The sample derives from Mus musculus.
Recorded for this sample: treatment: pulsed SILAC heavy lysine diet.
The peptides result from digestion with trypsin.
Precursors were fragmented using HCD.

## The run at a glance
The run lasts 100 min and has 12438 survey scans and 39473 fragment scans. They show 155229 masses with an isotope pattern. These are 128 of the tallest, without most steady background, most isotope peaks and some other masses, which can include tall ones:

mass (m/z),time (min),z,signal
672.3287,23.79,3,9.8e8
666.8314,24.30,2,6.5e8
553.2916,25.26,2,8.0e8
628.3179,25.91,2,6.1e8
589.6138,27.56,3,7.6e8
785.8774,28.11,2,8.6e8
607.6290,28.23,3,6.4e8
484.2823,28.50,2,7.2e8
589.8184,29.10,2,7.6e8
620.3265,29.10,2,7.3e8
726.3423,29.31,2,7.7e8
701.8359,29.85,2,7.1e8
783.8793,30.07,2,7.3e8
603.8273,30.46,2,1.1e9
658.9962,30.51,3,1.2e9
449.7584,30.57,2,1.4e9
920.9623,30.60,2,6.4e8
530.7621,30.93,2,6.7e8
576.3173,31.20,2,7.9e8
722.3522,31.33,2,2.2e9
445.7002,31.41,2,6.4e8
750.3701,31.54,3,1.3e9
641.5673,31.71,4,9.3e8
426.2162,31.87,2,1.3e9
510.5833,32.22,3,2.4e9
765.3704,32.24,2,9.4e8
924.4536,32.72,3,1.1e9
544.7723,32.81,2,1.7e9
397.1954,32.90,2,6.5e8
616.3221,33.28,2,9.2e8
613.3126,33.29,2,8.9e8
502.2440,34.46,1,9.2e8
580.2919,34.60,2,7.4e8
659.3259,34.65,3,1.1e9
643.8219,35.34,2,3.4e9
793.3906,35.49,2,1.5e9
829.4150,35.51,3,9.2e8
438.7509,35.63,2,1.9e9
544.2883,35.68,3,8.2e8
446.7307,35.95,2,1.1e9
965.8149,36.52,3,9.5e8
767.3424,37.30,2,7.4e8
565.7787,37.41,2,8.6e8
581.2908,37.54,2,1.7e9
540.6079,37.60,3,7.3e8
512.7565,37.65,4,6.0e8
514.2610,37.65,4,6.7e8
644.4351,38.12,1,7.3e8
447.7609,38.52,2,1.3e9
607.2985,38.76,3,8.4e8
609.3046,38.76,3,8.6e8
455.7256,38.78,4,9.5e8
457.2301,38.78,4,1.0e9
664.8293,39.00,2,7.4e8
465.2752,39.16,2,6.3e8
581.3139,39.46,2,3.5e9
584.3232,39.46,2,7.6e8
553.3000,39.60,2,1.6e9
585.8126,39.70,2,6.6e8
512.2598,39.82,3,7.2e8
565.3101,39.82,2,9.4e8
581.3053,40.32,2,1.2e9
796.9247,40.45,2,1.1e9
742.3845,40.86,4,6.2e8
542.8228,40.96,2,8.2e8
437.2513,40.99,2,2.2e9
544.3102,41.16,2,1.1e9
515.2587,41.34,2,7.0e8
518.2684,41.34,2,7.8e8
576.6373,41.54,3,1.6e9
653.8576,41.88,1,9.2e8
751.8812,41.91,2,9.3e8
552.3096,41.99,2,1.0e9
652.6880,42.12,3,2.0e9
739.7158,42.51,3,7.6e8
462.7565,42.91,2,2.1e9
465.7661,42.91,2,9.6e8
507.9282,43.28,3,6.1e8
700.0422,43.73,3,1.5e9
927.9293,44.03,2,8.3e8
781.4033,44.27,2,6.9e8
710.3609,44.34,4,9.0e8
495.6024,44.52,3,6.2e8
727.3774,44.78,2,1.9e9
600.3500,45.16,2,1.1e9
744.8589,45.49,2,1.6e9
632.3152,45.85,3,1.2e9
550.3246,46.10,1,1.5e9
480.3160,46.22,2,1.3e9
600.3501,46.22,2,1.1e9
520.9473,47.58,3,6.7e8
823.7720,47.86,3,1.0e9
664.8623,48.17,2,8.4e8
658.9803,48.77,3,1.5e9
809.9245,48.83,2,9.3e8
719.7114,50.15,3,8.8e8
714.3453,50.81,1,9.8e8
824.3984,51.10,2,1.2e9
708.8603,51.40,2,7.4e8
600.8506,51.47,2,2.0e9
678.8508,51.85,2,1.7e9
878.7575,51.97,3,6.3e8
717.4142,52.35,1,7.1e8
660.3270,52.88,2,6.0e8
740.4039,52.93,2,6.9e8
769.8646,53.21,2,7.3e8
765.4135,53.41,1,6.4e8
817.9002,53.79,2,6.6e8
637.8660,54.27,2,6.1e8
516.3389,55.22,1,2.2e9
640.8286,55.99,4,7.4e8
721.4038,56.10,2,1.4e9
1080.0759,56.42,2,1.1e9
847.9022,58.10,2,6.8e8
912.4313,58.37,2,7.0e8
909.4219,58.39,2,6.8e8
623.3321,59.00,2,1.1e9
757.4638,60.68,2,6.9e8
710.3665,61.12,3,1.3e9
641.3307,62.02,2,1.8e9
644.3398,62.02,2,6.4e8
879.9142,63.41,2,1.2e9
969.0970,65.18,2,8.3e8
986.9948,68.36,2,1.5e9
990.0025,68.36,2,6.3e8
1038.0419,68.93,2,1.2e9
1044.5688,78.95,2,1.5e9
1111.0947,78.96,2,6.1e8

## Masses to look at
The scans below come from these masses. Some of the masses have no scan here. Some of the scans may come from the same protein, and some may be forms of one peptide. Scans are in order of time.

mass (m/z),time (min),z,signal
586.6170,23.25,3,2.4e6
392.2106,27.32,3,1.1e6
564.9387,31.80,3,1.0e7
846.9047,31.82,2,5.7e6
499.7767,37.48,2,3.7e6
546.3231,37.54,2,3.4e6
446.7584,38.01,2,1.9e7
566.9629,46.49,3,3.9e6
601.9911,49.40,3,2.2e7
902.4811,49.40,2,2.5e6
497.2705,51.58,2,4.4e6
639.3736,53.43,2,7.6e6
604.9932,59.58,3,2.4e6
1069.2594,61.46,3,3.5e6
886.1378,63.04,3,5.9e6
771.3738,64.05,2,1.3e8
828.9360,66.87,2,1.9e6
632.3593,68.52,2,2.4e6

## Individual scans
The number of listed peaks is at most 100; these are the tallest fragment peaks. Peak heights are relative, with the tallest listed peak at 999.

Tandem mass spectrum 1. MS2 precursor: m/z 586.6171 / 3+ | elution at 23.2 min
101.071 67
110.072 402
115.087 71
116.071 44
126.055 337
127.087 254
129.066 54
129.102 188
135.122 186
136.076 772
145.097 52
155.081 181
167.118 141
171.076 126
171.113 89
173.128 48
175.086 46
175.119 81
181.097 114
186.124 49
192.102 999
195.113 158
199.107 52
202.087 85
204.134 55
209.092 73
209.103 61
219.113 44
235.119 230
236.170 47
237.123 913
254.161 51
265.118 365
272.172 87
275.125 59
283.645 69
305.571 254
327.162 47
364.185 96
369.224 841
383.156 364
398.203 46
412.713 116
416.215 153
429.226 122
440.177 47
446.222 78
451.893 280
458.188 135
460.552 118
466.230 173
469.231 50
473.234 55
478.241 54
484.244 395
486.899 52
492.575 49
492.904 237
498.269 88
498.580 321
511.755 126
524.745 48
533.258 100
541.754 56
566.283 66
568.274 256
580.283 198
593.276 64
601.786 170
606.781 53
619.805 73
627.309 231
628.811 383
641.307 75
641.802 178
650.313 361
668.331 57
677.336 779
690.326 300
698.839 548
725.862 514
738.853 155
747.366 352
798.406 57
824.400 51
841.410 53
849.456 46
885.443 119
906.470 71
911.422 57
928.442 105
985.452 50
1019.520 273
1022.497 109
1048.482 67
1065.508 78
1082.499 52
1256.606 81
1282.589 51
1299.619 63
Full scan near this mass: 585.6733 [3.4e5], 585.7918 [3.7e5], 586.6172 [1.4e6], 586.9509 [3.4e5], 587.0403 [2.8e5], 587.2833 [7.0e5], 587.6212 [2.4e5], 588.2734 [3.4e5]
Identified fragments:
mz,ion
116.071,y1
272.172,y2
369.224,y3
498.269,y4
627.309,y5
841.410,y7
928.442,y8
1065.508,y9
533.258,y9²⁺
601.786,y10²⁺
1299.619,y11
650.313,y11²⁺
698.839,y12²⁺
466.230,y12³⁺
747.366,y13²⁺
498.580,y13³⁺
265.118,b2
254.161,y2-H2O
911.422,y8-NH3
1048.482,y9-NH3
524.745,y9-NH3²⁺
593.276,y10-NH3²⁺
1282.589,y11-NH3
641.307,y11-H2O²⁺
641.802,y11-NH3²⁺
690.326,y12-NH3²⁺
738.853,y13-NH3²⁺
237.123,a2
429.226,int(PPPH)
469.231,int(PPHH)
566.283,int(PPPHH)
110.072,Imm-H
136.076,Imm-Y
Peptide matches:
1. YTPPPHHSGR[+0.9840]EEPRP [0.80]
2. something unlisted [0.20]
From: NADH dehydrogenase [ubiquinone] iron-sulfur protein 5 (Ndufs5, Q99LY9), if the peptide is right

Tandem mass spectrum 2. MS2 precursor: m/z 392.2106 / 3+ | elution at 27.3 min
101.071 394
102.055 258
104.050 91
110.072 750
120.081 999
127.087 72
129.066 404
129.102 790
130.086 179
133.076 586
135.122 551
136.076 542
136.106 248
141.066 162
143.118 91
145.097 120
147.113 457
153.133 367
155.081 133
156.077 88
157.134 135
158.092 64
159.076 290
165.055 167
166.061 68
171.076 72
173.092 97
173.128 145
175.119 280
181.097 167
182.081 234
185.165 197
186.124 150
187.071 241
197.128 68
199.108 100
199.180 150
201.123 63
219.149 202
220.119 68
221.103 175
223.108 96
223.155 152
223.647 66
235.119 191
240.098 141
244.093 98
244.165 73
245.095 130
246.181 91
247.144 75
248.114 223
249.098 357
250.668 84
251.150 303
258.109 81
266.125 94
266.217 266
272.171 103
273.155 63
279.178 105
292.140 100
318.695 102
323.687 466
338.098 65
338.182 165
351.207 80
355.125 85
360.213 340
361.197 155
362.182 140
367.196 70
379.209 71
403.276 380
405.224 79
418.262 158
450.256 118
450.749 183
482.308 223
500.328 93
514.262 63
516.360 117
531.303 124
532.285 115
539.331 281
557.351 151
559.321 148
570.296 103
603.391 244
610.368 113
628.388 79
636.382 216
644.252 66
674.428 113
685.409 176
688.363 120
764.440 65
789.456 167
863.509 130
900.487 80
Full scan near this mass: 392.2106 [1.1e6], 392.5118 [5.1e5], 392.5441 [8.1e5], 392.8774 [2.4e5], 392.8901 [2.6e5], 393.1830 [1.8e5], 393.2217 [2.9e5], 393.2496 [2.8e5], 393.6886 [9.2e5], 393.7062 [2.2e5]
Identified fragments:
mz,ion
153.133,y1
266.217,y2
403.276,y3
516.360,y4
603.391,y5
674.428,y6
789.456,y7
129.066,b2
258.109,b3
135.122,y1-H2O
136.106,y1-NH3
900.487,y8-NH3
450.256,y8-H2O²⁺
450.749,y8-NH3²⁺
240.098,b3-H2O
101.071,a2
338.182,int(SIH)
102.055,Imm-E
110.072,Imm-H
Peptide matches:
1. AGEQDASIHLK[+6.0201] [0.99]
From: Neural cell adhesion molecule 1 (Ncam1, P13595)

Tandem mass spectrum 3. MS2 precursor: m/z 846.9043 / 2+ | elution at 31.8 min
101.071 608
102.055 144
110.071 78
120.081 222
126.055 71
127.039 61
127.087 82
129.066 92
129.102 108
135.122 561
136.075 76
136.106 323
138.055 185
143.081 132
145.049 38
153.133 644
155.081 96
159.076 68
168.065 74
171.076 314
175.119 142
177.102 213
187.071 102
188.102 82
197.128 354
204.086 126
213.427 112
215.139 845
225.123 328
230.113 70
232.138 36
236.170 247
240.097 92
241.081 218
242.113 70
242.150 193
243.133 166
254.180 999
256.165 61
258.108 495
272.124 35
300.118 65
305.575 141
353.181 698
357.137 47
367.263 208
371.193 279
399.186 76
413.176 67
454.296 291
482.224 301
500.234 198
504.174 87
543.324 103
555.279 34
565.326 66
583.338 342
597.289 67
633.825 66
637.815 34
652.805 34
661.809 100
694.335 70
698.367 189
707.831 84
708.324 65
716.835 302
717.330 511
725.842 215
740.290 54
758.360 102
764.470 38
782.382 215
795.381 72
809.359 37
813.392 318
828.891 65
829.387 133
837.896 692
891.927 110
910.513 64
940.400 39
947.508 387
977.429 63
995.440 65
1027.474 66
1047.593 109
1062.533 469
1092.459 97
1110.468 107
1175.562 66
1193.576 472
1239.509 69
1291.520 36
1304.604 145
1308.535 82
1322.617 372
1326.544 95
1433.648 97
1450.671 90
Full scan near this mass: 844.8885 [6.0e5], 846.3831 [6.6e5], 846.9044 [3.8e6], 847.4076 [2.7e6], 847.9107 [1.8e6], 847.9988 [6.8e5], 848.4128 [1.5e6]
Identified fragments:
mz,ion
153.133,y1
254.180,y2
367.263,y3
454.296,y4
583.338,y5
698.367,y6
813.392,y7
947.508,y8
1062.533,y9
1193.576,y10
597.289,y10²⁺
1322.617,y11
661.809,y11²⁺
1450.671,y12
725.842,y12²⁺
782.382,y13²⁺
243.133,b2
371.193,b3
500.234,b4
995.440,b8
1110.468,b9
1239.509,b10
1326.544,b11
135.122,y1-H2O
136.106,y1-NH3
236.170,y2-H2O
565.326,y5-H2O
795.381,y7-H2O
1175.562,y10-H2O
1304.604,y11-H2O
652.805,y11-H2O²⁺
1433.648,y12-NH3
716.835,y12-H2O²⁺
717.330,y12-NH3²⁺
225.123,b2-H2O
353.181,b3-H2O
482.224,b4-H2O
977.429,b8-H2O
1092.459,b9-H2O
1308.535,b11-H2O
102.055,a1
215.139,a2
837.896,parent-H2O²⁺
230.113,int(QE-CO)
240.097,int(QE-H2O)
242.150,int(LQ)
258.108,int(QE)
504.174,int(QEMD)
101.071,Imm-Q
Peptide matches:
1. ELQEMDK[+6.0201]DDESLTK[+6.0201] [0.99]
From: Rho GDP-dissociation inhibitor 2 (Arhgdib, Q61599)

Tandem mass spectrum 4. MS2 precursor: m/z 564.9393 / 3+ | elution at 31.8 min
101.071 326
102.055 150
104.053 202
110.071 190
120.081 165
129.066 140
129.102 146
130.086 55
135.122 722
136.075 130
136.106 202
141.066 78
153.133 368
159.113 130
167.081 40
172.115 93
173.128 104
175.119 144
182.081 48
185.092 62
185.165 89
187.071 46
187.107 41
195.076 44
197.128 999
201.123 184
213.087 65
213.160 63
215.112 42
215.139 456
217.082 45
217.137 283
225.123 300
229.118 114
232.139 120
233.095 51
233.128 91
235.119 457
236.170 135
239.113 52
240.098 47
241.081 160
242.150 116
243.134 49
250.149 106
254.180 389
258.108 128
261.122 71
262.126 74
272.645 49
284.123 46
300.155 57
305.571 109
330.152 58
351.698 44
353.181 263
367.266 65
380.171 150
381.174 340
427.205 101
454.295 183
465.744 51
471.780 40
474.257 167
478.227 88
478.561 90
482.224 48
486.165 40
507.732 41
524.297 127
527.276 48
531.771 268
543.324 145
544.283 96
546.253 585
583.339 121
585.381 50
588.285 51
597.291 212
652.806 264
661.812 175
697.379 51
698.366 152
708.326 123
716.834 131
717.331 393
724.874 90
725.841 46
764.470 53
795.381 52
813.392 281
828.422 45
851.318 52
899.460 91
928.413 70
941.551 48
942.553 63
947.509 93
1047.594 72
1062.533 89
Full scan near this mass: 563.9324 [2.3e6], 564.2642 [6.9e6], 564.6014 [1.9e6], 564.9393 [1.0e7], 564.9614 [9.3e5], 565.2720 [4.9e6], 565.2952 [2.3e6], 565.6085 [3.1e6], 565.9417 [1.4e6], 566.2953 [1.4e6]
The same neutral mass as scan 3, at another charge and at about the same time. Recurring here: scan 3's y5, y6, y7, y8, y9, y10²⁺, y11²⁺ and y12²⁺.
Identified fragments:
mz,ion
153.133,y1
254.180,y2
367.266,y3
454.295,y4
583.339,y5
698.366,y6
813.392,y7
947.509,y8
474.257,y8²⁺
1062.533,y9
531.771,y9²⁺
597.291,y10²⁺
661.812,y11²⁺
725.841,y12²⁺
243.134,b2
135.122,y1-H2O
136.106,y1-NH3
236.170,y2-H2O
795.381,y7-H2O
465.744,y8-NH3²⁺
588.285,y10-H2O²⁺
652.806,y11-H2O²⁺
716.834,y12-H2O²⁺
717.331,y12-NH3²⁺
225.123,b2-H2O
353.181,b3-H2O
482.224,b4-H2O
102.055,a1
215.139,a2
101.071,Imm-Q
104.053,Imm-M
Peptide matches:
1. ELQEMDK[+6.0201]DDESLTK[+6.0201] [0.99]
From: Rho GDP-dissociation inhibitor 2 (Arhgdib, Q61599)

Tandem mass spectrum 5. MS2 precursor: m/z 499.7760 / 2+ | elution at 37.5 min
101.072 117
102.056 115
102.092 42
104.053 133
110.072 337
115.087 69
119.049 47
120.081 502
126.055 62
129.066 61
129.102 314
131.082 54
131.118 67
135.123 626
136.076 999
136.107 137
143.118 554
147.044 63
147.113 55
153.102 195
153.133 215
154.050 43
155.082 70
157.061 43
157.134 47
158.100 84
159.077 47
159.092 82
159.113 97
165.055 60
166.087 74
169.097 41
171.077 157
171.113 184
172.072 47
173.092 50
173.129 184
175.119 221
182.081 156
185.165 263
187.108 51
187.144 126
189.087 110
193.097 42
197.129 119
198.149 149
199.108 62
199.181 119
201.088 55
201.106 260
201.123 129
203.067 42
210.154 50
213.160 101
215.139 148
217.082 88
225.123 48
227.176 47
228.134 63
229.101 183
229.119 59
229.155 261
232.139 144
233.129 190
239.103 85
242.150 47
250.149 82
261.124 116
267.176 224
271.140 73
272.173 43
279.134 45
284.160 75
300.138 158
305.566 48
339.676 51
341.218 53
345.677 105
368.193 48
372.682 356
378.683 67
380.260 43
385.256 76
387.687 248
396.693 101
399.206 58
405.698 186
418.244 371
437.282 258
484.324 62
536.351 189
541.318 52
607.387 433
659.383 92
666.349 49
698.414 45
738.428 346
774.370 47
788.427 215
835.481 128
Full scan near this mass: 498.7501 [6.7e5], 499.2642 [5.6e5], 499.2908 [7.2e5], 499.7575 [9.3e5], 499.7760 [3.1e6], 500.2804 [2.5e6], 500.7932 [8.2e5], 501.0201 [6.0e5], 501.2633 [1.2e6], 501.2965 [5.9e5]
Identified fragments:
mz,ion
153.133,y1
267.176,y2
380.260,y3
437.282,y4
536.351,y5
607.387,y6
738.428,y7
835.481,y8
418.244,y8²⁺
261.124,b2
135.123,y1-H2O
136.107,y1-NH3
250.149,y2-NH3
233.129,a2
228.134,int(AVG)
300.138,int(PMA)
341.218,int(AVGL)
399.206,int(PMAV)
104.053,Imm-M
136.076,Imm-Y
Peptide matches:
1. YPMAVGLNK[+6.0201] [0.99]
From: Large ribosomal subunit protein eL36 (Rpl36, P47964)

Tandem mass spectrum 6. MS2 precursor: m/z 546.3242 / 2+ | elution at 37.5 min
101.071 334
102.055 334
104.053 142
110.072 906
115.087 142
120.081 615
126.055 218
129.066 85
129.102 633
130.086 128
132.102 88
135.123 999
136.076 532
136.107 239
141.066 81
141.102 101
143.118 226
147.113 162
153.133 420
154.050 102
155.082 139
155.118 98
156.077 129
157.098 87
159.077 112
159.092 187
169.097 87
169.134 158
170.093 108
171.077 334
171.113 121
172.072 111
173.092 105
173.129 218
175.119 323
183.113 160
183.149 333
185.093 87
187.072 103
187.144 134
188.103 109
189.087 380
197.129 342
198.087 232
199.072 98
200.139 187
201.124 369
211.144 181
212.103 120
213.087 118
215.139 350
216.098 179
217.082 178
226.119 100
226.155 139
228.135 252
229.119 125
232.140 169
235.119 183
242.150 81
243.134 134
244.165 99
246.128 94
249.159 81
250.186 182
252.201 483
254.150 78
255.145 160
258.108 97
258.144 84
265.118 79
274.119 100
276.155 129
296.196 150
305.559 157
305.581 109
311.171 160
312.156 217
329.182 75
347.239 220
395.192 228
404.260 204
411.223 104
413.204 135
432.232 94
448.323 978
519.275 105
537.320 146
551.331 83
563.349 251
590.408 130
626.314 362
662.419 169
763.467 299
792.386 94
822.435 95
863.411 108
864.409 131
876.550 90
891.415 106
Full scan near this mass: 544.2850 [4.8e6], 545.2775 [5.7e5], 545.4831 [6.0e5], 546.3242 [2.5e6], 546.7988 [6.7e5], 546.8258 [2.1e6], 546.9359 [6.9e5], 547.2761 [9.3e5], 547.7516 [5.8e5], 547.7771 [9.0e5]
Identified fragments:
mz,ion
153.133,y1
252.201,y2
448.323,y4
563.349,y5
662.419,y6
763.467,y7
876.550,y8
216.098,b2
329.182,b3
135.123,y1-H2O
136.107,y1-NH3
198.087,b2-H2O
199.072,b2-NH3
311.171,b3-H2O
312.156,b3-NH3
413.204,b4-NH3
626.314,b6-H2O
822.435,b8-H2O
101.071,a1
188.103,a2
537.320,parent-H2O²⁺
296.196,int(PVV)
411.223,int(VDPV)
Peptide matches:
1. QSLTVDPVVK[+6.0201] [0.99]
From: Heat shock 70 kDa protein 4 (Hspa4, Q571M2)

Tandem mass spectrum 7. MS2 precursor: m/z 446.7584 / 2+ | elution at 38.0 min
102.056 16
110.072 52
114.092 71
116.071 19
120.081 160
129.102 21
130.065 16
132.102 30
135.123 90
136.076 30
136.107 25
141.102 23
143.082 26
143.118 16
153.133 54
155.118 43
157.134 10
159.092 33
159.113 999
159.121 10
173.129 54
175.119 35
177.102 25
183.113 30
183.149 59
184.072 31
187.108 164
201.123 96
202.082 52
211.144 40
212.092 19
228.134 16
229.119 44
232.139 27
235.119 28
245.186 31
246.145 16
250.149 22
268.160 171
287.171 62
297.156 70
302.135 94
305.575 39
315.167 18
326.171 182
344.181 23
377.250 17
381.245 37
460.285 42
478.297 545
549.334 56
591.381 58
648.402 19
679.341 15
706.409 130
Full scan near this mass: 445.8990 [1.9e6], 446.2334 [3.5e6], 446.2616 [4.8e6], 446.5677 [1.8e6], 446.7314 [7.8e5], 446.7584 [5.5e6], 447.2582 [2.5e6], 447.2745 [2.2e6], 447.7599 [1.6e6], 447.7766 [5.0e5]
Identified fragments:
mz,ion
153.133,y1
268.160,y2
381.245,y3
478.297,y4
591.381,y5
302.135,b3
135.123,y1-H2O
136.107,y1-NH3
250.149,y2-H2O
460.285,y4-H2O
326.171,int(PLD)
102.056,Imm-E
Peptide matches:
1. TAELPLDK[+6.0201] [0.99]
From: Metal-response element-binding transcription factor 2 (Mtf2, Q02395)

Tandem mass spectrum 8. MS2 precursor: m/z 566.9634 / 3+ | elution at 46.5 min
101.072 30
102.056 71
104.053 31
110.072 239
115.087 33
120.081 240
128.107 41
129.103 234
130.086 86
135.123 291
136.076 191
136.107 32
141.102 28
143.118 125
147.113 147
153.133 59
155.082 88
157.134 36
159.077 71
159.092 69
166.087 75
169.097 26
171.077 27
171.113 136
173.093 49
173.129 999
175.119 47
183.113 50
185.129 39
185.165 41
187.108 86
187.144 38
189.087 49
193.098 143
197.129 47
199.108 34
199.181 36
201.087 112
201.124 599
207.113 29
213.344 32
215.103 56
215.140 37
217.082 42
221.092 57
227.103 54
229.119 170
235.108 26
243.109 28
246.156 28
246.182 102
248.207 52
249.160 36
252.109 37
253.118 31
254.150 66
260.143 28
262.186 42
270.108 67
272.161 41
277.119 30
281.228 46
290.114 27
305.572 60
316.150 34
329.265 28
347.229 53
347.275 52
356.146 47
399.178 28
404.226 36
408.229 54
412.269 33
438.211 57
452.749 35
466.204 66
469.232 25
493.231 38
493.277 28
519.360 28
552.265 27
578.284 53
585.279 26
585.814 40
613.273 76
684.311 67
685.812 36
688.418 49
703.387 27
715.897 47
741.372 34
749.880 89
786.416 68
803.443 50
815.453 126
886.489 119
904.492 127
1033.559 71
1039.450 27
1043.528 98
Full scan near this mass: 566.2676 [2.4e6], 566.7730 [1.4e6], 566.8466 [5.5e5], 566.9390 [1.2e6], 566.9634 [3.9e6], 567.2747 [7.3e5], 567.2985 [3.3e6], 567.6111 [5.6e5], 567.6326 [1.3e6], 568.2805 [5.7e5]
Identified fragments:
mz,ion
147.113,y1
246.182,y2
347.229,y3
815.453,y7
408.229,y7²⁺
886.489,y8
1033.559,y9
585.814,y10²⁺
749.880,y13²⁺
201.124,b2
316.150,b3
129.103,y1-H2O
130.086,y1-NH3
741.372,y13-NH3²⁺
183.113,b2-H2O
173.129,a2
356.146,int(PEE)
399.178,int(NHF)
466.204,int(DVNH)
469.232,int(PEEL)
102.056,Imm-E
110.072,Imm-H
120.081,Imm-F
Peptide matches:
1. SLDVNHFAPEELTVK [0.99]
From: Heat shock protein beta-1 (Hspb1, P14602)

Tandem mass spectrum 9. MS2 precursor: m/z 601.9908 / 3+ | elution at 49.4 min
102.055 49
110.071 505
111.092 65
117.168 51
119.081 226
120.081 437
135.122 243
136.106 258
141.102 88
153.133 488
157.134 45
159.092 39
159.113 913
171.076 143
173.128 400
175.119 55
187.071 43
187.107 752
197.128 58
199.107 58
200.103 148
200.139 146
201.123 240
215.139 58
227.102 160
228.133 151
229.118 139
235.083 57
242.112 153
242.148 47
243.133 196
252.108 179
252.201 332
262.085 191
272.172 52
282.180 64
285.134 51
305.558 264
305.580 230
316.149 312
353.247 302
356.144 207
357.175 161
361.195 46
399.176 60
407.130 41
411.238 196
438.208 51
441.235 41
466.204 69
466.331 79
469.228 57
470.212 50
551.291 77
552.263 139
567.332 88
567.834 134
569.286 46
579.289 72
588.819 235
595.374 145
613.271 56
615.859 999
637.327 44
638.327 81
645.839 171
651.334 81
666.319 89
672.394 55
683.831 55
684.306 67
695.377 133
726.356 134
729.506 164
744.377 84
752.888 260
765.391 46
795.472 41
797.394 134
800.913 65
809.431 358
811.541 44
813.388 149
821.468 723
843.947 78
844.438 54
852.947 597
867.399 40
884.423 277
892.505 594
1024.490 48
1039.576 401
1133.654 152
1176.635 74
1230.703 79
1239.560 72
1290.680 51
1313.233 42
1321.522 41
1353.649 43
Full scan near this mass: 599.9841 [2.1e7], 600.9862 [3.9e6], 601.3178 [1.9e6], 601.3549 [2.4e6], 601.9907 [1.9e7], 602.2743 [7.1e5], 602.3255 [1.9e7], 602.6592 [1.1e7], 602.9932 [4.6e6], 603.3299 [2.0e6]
Identified fragments:
mz,ion
153.133,y1
252.201,y2
353.247,y3
466.331,y4
595.374,y5
821.468,y7
411.238,y7²⁺
892.505,y8
1039.576,y9
1176.635,y10
588.819,y10²⁺
1290.680,y11
645.839,y11²⁺
695.377,y12²⁺
752.888,y13²⁺
809.431,y14²⁺
852.947,y15²⁺
187.107,b2
765.391,b7
726.356,b13²⁺
135.122,y1-H2O
136.106,y1-NH3
637.327,y11-NH3²⁺
744.377,y13-NH3²⁺
800.913,y14-NH3²⁺
843.947,y15-H2O²⁺
844.438,y15-NH3²⁺
282.180,b3-H2O
159.113,a2
173.128,int(SL-CO)
197.128,int(LT-H2O)
199.107,int(PE-CO)
201.123,int(SL)
215.139,int(LT)
227.102,int(PE)
229.118,int(LD)
243.133,int(EL)
252.108,int(NH)
285.134,int(HF)
316.149,int(SLD)
356.144,int(PEE)
399.176,int(NHF)
466.204,int(DVNH)
469.228,int(PEEL)
470.212,int(NHFA)
102.055,Imm-E
110.071,Imm-H
120.081,Imm-F
Peptide matches:
1. VSLDVNHFAPEELTVK[+6.0201] [0.99]
From: Heat shock protein beta-1 (Hspb1, P14602)

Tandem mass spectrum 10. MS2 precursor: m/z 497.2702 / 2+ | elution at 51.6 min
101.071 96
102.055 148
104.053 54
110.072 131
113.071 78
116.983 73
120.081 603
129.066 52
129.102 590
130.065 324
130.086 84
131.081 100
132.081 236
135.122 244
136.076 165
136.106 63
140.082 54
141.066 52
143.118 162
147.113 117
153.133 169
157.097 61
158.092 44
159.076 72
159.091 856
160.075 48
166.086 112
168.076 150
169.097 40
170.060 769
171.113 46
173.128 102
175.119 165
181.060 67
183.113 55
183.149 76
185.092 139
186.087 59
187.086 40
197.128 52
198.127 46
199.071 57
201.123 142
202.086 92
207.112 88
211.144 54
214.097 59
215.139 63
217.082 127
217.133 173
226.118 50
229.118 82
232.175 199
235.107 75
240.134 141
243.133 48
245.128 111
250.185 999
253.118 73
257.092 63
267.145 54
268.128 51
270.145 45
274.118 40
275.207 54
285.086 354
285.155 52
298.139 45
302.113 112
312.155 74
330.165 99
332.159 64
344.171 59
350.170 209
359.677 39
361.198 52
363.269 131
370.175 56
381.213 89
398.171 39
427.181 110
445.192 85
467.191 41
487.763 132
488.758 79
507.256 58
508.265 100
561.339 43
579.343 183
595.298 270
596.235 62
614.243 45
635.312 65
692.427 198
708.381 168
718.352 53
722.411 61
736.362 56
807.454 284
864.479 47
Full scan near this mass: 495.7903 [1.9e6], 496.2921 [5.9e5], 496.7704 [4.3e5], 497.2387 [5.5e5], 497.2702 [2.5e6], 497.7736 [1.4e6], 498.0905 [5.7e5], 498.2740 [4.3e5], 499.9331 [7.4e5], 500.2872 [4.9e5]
Identified fragments:
mz,ion
153.133,y1
250.185,y2
363.269,y3
579.343,y5
692.427,y6
807.454,y7
302.113,b2
135.122,y1-H2O
136.106,y1-NH3
232.175,y2-H2O
274.118,a2
488.758,parent-NH3²⁺
312.155,int(LSE-H2O)
330.165,int(LSE)
445.192,int(DLSE)
102.055,Imm-E
159.091,Imm-W
Peptide matches:
1. WDLSELPK[+6.0201] [0.99]
From: Probable ATP-dependent RNA helicase DDX17 (Ddx17, Q501J6)

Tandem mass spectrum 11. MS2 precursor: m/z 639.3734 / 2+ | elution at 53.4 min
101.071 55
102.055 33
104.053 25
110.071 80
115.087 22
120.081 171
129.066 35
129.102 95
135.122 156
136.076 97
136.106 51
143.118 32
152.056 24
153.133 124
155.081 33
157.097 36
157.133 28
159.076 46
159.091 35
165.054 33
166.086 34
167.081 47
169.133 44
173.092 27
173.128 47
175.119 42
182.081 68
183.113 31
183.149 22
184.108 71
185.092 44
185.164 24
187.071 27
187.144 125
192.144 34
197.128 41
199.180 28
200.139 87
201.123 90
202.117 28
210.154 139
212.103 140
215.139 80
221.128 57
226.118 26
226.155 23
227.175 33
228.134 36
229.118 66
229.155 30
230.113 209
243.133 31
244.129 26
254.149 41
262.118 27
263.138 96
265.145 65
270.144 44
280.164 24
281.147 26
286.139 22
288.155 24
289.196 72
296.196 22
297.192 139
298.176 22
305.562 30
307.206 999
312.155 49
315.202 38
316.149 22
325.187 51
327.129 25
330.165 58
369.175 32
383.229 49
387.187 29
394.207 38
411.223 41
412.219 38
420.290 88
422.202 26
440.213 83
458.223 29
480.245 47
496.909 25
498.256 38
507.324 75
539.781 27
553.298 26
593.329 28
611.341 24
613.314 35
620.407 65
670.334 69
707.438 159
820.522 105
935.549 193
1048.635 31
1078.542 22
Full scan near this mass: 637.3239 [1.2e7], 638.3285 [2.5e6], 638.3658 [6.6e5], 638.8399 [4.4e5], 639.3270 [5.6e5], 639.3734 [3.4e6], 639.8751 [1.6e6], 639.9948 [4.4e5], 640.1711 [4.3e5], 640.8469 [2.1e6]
Identified fragments:
mz,ion
153.133,y1
210.154,y2
307.206,y3
420.290,y4
507.324,y5
620.407,y6
707.438,y7
820.522,y8
935.549,y9
1048.635,y10
129.066,b2
230.113,b3
458.223,b5
135.122,y1-H2O
136.106,y1-NH3
192.144,y2-H2O
289.196,y3-H2O
212.103,b3-H2O
325.187,b4-H2O
440.213,b5-H2O
553.298,b6-H2O
101.071,a2
202.117,a3
155.081,int(PG)
159.076,int(GT)
173.128,int(LS-CO)
183.113,int(LS-H2O)
187.144,int(TL-CO)
197.128,int(TL-H2O)
201.123,int(LS)
215.139,int(TL)
229.118,int(LD)
270.144,int(SLS-H2O)
280.164,int(SLP-H2O)
288.155,int(SLS)
298.176,int(SLP)
312.155,int(TLD-H2O)
316.149,int(DLS)
330.165,int(TLD)
387.187,int(GTLD)
Peptide matches:
1. AGTLDLSLSLPGK[+6.0201] [0.99]
From: Thrombospondin-1 (Thbs1, P35441)

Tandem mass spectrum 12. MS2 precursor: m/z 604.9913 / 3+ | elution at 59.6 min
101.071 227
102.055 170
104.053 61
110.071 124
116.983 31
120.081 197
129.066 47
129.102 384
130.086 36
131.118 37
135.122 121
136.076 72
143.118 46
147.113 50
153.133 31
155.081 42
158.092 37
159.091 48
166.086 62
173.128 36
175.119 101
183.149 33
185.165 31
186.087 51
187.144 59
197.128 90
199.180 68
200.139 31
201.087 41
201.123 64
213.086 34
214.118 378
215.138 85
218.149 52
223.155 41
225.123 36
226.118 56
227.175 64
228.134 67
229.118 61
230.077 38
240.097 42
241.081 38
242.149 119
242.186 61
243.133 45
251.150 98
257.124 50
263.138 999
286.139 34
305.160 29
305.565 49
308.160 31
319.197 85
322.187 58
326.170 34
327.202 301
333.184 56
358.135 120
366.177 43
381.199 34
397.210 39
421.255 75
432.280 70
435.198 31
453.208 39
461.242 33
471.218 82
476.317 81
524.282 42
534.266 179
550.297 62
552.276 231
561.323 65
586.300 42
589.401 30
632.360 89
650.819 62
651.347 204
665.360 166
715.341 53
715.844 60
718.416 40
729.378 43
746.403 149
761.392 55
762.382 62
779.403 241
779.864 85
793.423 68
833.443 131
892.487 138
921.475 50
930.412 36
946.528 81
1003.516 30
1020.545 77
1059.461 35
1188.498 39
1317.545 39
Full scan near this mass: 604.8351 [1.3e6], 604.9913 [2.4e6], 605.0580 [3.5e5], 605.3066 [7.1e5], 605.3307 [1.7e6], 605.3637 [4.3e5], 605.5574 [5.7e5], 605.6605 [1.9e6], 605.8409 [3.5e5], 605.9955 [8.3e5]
Identified fragments:
mz,ion
175.119,y1
322.187,y2
421.255,y3
550.297,y4
651.347,y5
779.403,y6
892.487,y7
1020.545,y8
251.150,b2
366.177,b3
453.208,b4
552.276,b5
665.360,b6
333.184,b6²⁺
793.423,b7
397.210,b7²⁺
921.475,b8
461.242,b8²⁺
158.092,y1-NH3
305.160,y2-NH3
761.392,y6-H2O
762.382,y6-NH3
381.199,y6-H2O²⁺
1003.516,y8-NH3
435.198,b4-H2O
534.266,b5-H2O
223.155,a2
524.282,a5
101.071,Imm-Q
102.055,Imm-E
110.071,Imm-H
120.081,Imm-F
Peptide matches:
1. HLDSVLQQLQTEVFR [0.99]
From: Insulin-like growth factor-binding protein 6 (Igfbp6, P47880)

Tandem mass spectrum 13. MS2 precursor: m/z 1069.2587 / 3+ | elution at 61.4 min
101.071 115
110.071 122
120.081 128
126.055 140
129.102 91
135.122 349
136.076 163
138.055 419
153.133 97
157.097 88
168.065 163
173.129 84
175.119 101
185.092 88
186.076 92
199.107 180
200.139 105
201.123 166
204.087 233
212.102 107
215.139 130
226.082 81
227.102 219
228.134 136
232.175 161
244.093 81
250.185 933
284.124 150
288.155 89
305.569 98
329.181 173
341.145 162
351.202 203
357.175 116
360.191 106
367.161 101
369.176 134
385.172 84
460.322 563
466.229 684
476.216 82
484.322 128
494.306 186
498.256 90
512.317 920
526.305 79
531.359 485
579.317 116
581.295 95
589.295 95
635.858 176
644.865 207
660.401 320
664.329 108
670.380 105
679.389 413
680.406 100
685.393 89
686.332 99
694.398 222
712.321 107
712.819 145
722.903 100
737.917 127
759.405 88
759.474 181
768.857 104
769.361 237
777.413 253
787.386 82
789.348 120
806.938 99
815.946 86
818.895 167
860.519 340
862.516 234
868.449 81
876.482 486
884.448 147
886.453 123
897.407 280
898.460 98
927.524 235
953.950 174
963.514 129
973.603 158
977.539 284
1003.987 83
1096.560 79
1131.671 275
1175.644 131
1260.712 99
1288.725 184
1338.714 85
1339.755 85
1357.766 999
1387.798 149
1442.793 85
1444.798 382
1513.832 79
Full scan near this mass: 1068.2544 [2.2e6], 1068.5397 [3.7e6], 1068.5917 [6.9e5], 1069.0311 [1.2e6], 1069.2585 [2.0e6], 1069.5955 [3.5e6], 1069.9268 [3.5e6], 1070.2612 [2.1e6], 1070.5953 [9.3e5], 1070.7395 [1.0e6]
Identified fragments:
mz,ion
153.133,y1
250.185,y2
460.322,y4
531.359,y5
660.401,y6
759.474,y7
860.519,y8
973.603,y9
1131.671,y11
1260.712,y12
1357.766,y13
679.389,y13²⁺
1444.798,y14
722.903,y14²⁺
512.317,b4
862.516,b8
977.539,b9
1175.644,b11
1288.725,b12
644.865,b12²⁺
1387.798,b13
694.398,b13²⁺
737.917,b14²⁺
135.122,y1-H2O
232.175,y2-H2O
1339.755,y13-H2O
670.380,y13-H2O²⁺
1338.714,y27-H2O²⁺
494.306,b4-H2O
579.317,b11-H2O²⁺
635.858,b12-H2O²⁺
685.393,b13-H2O²⁺
815.946,b16-H2O²⁺
484.322,a4
129.102,int(GV-CO)
157.097,int(GV)
173.129,int(SL-CO)
185.092,int(SP)
199.107,int(PT)
201.123,int(SL)
215.139,int(TL)
227.102,int(PE)
284.124,int(PEG)
288.155,int(SSL)
351.202,int(PPGV)
369.176,int(PGVD)
385.172,int(PEGT)
466.229,int(PPGVD)
498.256,int(PEGTL)
136.076,Imm-Y
Peptide matches:
1. K[+6.0201]YTLPPGVDPTLVSSSLSPEGTLTVEAPLPK[+6.0201] [0.99]
From: Heat shock protein beta-1 (Hspb1, P14602)

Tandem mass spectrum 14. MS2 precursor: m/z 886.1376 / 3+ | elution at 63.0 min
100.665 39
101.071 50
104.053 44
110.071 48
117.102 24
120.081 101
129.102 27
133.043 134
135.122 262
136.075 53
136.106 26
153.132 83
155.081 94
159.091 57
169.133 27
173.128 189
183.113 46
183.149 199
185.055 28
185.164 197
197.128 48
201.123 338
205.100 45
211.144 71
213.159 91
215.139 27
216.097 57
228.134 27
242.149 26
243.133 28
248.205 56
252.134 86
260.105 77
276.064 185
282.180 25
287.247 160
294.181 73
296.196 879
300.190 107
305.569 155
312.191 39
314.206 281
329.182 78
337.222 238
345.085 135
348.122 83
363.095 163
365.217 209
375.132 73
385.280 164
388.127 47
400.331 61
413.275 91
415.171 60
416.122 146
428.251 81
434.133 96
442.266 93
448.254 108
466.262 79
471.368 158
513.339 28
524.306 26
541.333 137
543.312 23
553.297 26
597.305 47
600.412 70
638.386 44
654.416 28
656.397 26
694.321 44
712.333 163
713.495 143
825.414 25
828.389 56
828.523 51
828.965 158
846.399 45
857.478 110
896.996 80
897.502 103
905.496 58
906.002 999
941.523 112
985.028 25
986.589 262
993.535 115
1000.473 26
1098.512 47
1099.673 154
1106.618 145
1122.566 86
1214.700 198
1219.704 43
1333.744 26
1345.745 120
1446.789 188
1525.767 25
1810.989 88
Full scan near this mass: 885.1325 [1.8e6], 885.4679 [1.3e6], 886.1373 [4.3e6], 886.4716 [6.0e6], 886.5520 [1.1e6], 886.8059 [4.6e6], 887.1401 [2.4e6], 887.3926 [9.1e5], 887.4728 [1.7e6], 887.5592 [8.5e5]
Identified fragments:
mz,ion
153.132,y1
287.247,y2
400.331,y3
471.368,y4
600.412,y5
713.495,y6
828.523,y7
986.589,y9
1099.673,y10
1214.700,y11
1345.745,y12
1446.789,y13
828.965,y15²⁺
857.478,y16²⁺
1810.989,y17
906.002,y17²⁺
941.523,y18²⁺
985.028,y19²⁺
1122.566,y21²⁺
201.123,b2
314.206,b3
413.275,b4
846.399,b8
1000.473,b10
135.122,y1-H2O
136.106,y1-NH3
541.333,y10-H2O²⁺
896.996,y17-H2O²⁺
183.113,b2-H2O
296.196,b3-H2O
828.389,b8-H2O
173.128,a2
385.280,a4
155.081,int(PG)
183.149,int(PI-CO)
185.164,int(LV-CO)
197.128,int(IT-H2O)
211.144,int(PI)
213.159,int(LV)
215.139,int(IT)
243.133,int(LE)
248.205,int(LK[+6.0201])
252.134,int(PGP)
260.105,int(VC[+57.0215])
276.064,int(C[+57.0215]D)
282.180,int(SLV-H2O)
294.181,int(PIT-H2O)
300.190,int(SLV)
312.191,int(PIT)
345.085,int(C[+57.0215]DS-H2O)
348.122,int(TMD)
363.095,int(C[+57.0215]DS)
365.217,int(PGPI)
375.132,int(VC[+57.0215]D)
434.133,int(C[+57.0215]DSA)
466.262,int(PGPIT)
597.305,int(PGPITM)
104.053,Imm-M
133.043,Imm-C(cam)
897.502,y17-H2O²⁺ iso1
Peptide matches:
1. LSLVC[+57.0215]DSAPGPITMDLTGDLEALK[+6.0201]K[+6.0201] [0.99]
From: Rho GDP-dissociation inhibitor 2 (Arhgdib, Q61599)

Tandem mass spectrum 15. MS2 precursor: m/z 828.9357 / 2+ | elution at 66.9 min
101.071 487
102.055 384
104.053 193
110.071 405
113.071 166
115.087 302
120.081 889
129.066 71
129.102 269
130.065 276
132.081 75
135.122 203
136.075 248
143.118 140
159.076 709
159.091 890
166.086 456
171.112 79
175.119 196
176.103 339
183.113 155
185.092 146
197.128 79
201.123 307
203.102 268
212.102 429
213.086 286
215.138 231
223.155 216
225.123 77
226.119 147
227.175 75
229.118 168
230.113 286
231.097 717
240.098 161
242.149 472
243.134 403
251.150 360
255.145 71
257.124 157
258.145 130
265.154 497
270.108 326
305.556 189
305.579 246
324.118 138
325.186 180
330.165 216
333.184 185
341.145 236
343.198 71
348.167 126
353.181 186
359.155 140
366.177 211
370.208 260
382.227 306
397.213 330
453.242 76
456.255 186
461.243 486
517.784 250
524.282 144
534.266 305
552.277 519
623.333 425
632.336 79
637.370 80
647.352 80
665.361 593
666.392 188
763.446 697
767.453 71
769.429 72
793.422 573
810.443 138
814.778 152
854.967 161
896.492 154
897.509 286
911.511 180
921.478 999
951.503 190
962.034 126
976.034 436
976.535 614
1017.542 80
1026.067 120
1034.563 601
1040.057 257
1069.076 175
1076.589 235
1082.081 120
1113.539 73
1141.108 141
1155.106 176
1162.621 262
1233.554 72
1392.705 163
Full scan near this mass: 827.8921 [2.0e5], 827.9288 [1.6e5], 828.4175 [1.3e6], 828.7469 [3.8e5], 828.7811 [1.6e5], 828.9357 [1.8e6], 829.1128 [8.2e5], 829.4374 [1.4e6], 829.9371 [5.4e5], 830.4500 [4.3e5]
Compared with scan 12, this peptide measures about 156.10 Da lighter. Shared peaks include that scan's b2, b3, b5, b6, b7, b7²⁺, b8 and b8²⁺. Moved by the same mass: scan 12's y2 to 166.086 (y1 here), y3 to 265.154 (y2 here).
Identified fragments:
mz,ion
166.086,y1
265.154,y2
251.150,b2
366.177,b3
552.277,b5
665.361,b6
793.422,b7
397.213,b7²⁺
921.478,b8
461.243,b8²⁺
1034.563,b9
517.784,b9²⁺
1162.621,b10
632.336,b11²⁺
1392.705,b12
348.167,b3-H2O
534.266,b5-H2O
647.352,b6-H2O
1017.542,b9-NH3
623.333,b11-H2O²⁺
223.155,a2
524.282,a5
637.370,a6
325.186,int(LQT-H2O)
330.165,int(TEV)
341.145,int(QTE-H2O)
343.198,int(LQT)
359.155,int(QTE)
370.208,int(LQQ)
101.071,Imm-Q
102.055,Imm-E
110.071,Imm-H
120.081,Imm-F
Peptide matches:
1. HLDSVLQQLQTEVF [0.99]
From: Insulin-like growth factor-binding protein 6 (Igfbp6, P47880)

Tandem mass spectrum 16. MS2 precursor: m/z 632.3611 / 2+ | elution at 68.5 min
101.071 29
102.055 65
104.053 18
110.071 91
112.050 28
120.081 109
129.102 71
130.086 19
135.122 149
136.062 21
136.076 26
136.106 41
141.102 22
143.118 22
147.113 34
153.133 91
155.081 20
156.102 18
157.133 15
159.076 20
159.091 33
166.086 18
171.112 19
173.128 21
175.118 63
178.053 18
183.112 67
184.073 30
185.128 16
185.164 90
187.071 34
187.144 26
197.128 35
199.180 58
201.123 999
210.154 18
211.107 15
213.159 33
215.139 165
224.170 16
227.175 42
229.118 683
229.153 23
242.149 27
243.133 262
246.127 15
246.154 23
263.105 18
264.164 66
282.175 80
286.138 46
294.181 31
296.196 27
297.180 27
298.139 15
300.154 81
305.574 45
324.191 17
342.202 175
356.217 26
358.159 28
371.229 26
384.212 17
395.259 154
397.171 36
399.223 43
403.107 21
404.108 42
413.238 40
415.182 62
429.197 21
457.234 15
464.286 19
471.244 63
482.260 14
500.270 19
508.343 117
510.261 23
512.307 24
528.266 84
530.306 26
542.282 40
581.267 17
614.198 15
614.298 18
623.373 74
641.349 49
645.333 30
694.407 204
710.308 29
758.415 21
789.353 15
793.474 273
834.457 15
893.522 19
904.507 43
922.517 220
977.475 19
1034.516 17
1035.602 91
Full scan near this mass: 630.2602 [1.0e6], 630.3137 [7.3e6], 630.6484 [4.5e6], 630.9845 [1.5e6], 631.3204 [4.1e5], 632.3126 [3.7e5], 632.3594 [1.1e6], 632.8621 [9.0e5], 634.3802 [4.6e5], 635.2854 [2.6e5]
Identified fragments:
mz,ion
153.133,y1
282.175,y2
395.259,y3
508.343,y4
623.373,y5
694.407,y6
793.474,y7
922.517,y8
1035.602,y9
229.118,b2
342.202,b3
471.244,b4
641.349,b6
135.122,y1-H2O
136.106,y1-NH3
264.164,y2-H2O
904.507,y8-H2O
211.107,b2-H2O
324.191,b3-H2O
201.123,a2
143.118,int(VA-CO)
159.076,int(AD-CO)
171.112,int(VA)
187.071,int(AD)
199.180,int(LL-CO)
215.139,int(LE-CO)
227.175,int(LL)
243.133,int(LE)
286.138,int(VAD)
300.154,int(EVA)
356.217,int(LLE)
399.223,int(VADI)
413.238,int(LEVA)
415.182,int(EVAD)
102.055,Imm-E
Peptide matches:
1. DLLEVADILEK[+6.0201] [0.99]
From: GrpE protein homolog 1, mitochondrial (Grpel1, Q99LP6)

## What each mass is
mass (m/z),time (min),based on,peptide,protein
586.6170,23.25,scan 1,YTPPPHHSGR[+0.9840]EEPRP (uncertain),"Ndufs5, if the peptide is right"
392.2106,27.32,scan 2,AGEQDASIHLK[+6.0201],Ncam1
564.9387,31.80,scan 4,ELQEMDK[+6.0201]DDESLTK[+6.0201],Arhgdib
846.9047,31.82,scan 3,ELQEMDK[+6.0201]DDESLTK[+6.0201],Arhgdib
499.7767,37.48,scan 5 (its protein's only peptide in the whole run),YPMAVGLNK[+6.0201],Rpl36 (rests on one peptide)
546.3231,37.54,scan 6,QSLTVDPVVK[+6.0201],Hspa4
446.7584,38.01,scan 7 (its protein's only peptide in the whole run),TAELPLDK[+6.0201],Mtf2 (rests on one peptide)
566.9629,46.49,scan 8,SLDVNHFAPEELTVK,Hspb1
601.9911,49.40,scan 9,VSLDVNHFAPEELTVK[+6.0201],Hspb1
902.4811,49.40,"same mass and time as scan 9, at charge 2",VSLDVNHFAPEELTVK[+6.0201],Hspb1
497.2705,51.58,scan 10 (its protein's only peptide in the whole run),WDLSELPK[+6.0201],Ddx17 (rests on one peptide)
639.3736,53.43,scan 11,AGTLDLSLSLPGK[+6.0201],Thbs1
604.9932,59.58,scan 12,HLDSVLQQLQTEVFR,Igfbp6
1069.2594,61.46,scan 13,K[+6.0201]YTLPPGVDPTLVSSSLSPEGTLTVEAPLPK[+6.0201],Hspb1
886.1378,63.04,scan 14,LSLVC[+57.0215]DSAPGPITMDLTGDLEALK[+6.0201]K[+6.0201],Arhgdib
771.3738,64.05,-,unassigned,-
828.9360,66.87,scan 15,HLDSVLQQLQTEVF,Igfbp6
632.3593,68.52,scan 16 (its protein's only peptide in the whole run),DLLEVADILEK[+6.0201],Grpel1 (rests on one peptide)

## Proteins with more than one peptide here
- Scans 3, 4 and 14: 2 peptides of Rho GDP-dissociation inhibitor 2 (Arhgdib, Q61599). These scans cover residues 33-46 and 71-95 of its 200 residues.
- Scans 8, 9 and 13: 3 peptides of Heat shock protein beta-1 (Hspb1, P14602). These scans cover residues 101-116 and 145-175 of its 209 residues.
- Scans 12 and 15: 2 peptides of Insulin-like growth factor-binding protein 6 (Igfbp6, P47880). These scans cover residues 163-177 of its 238 residues.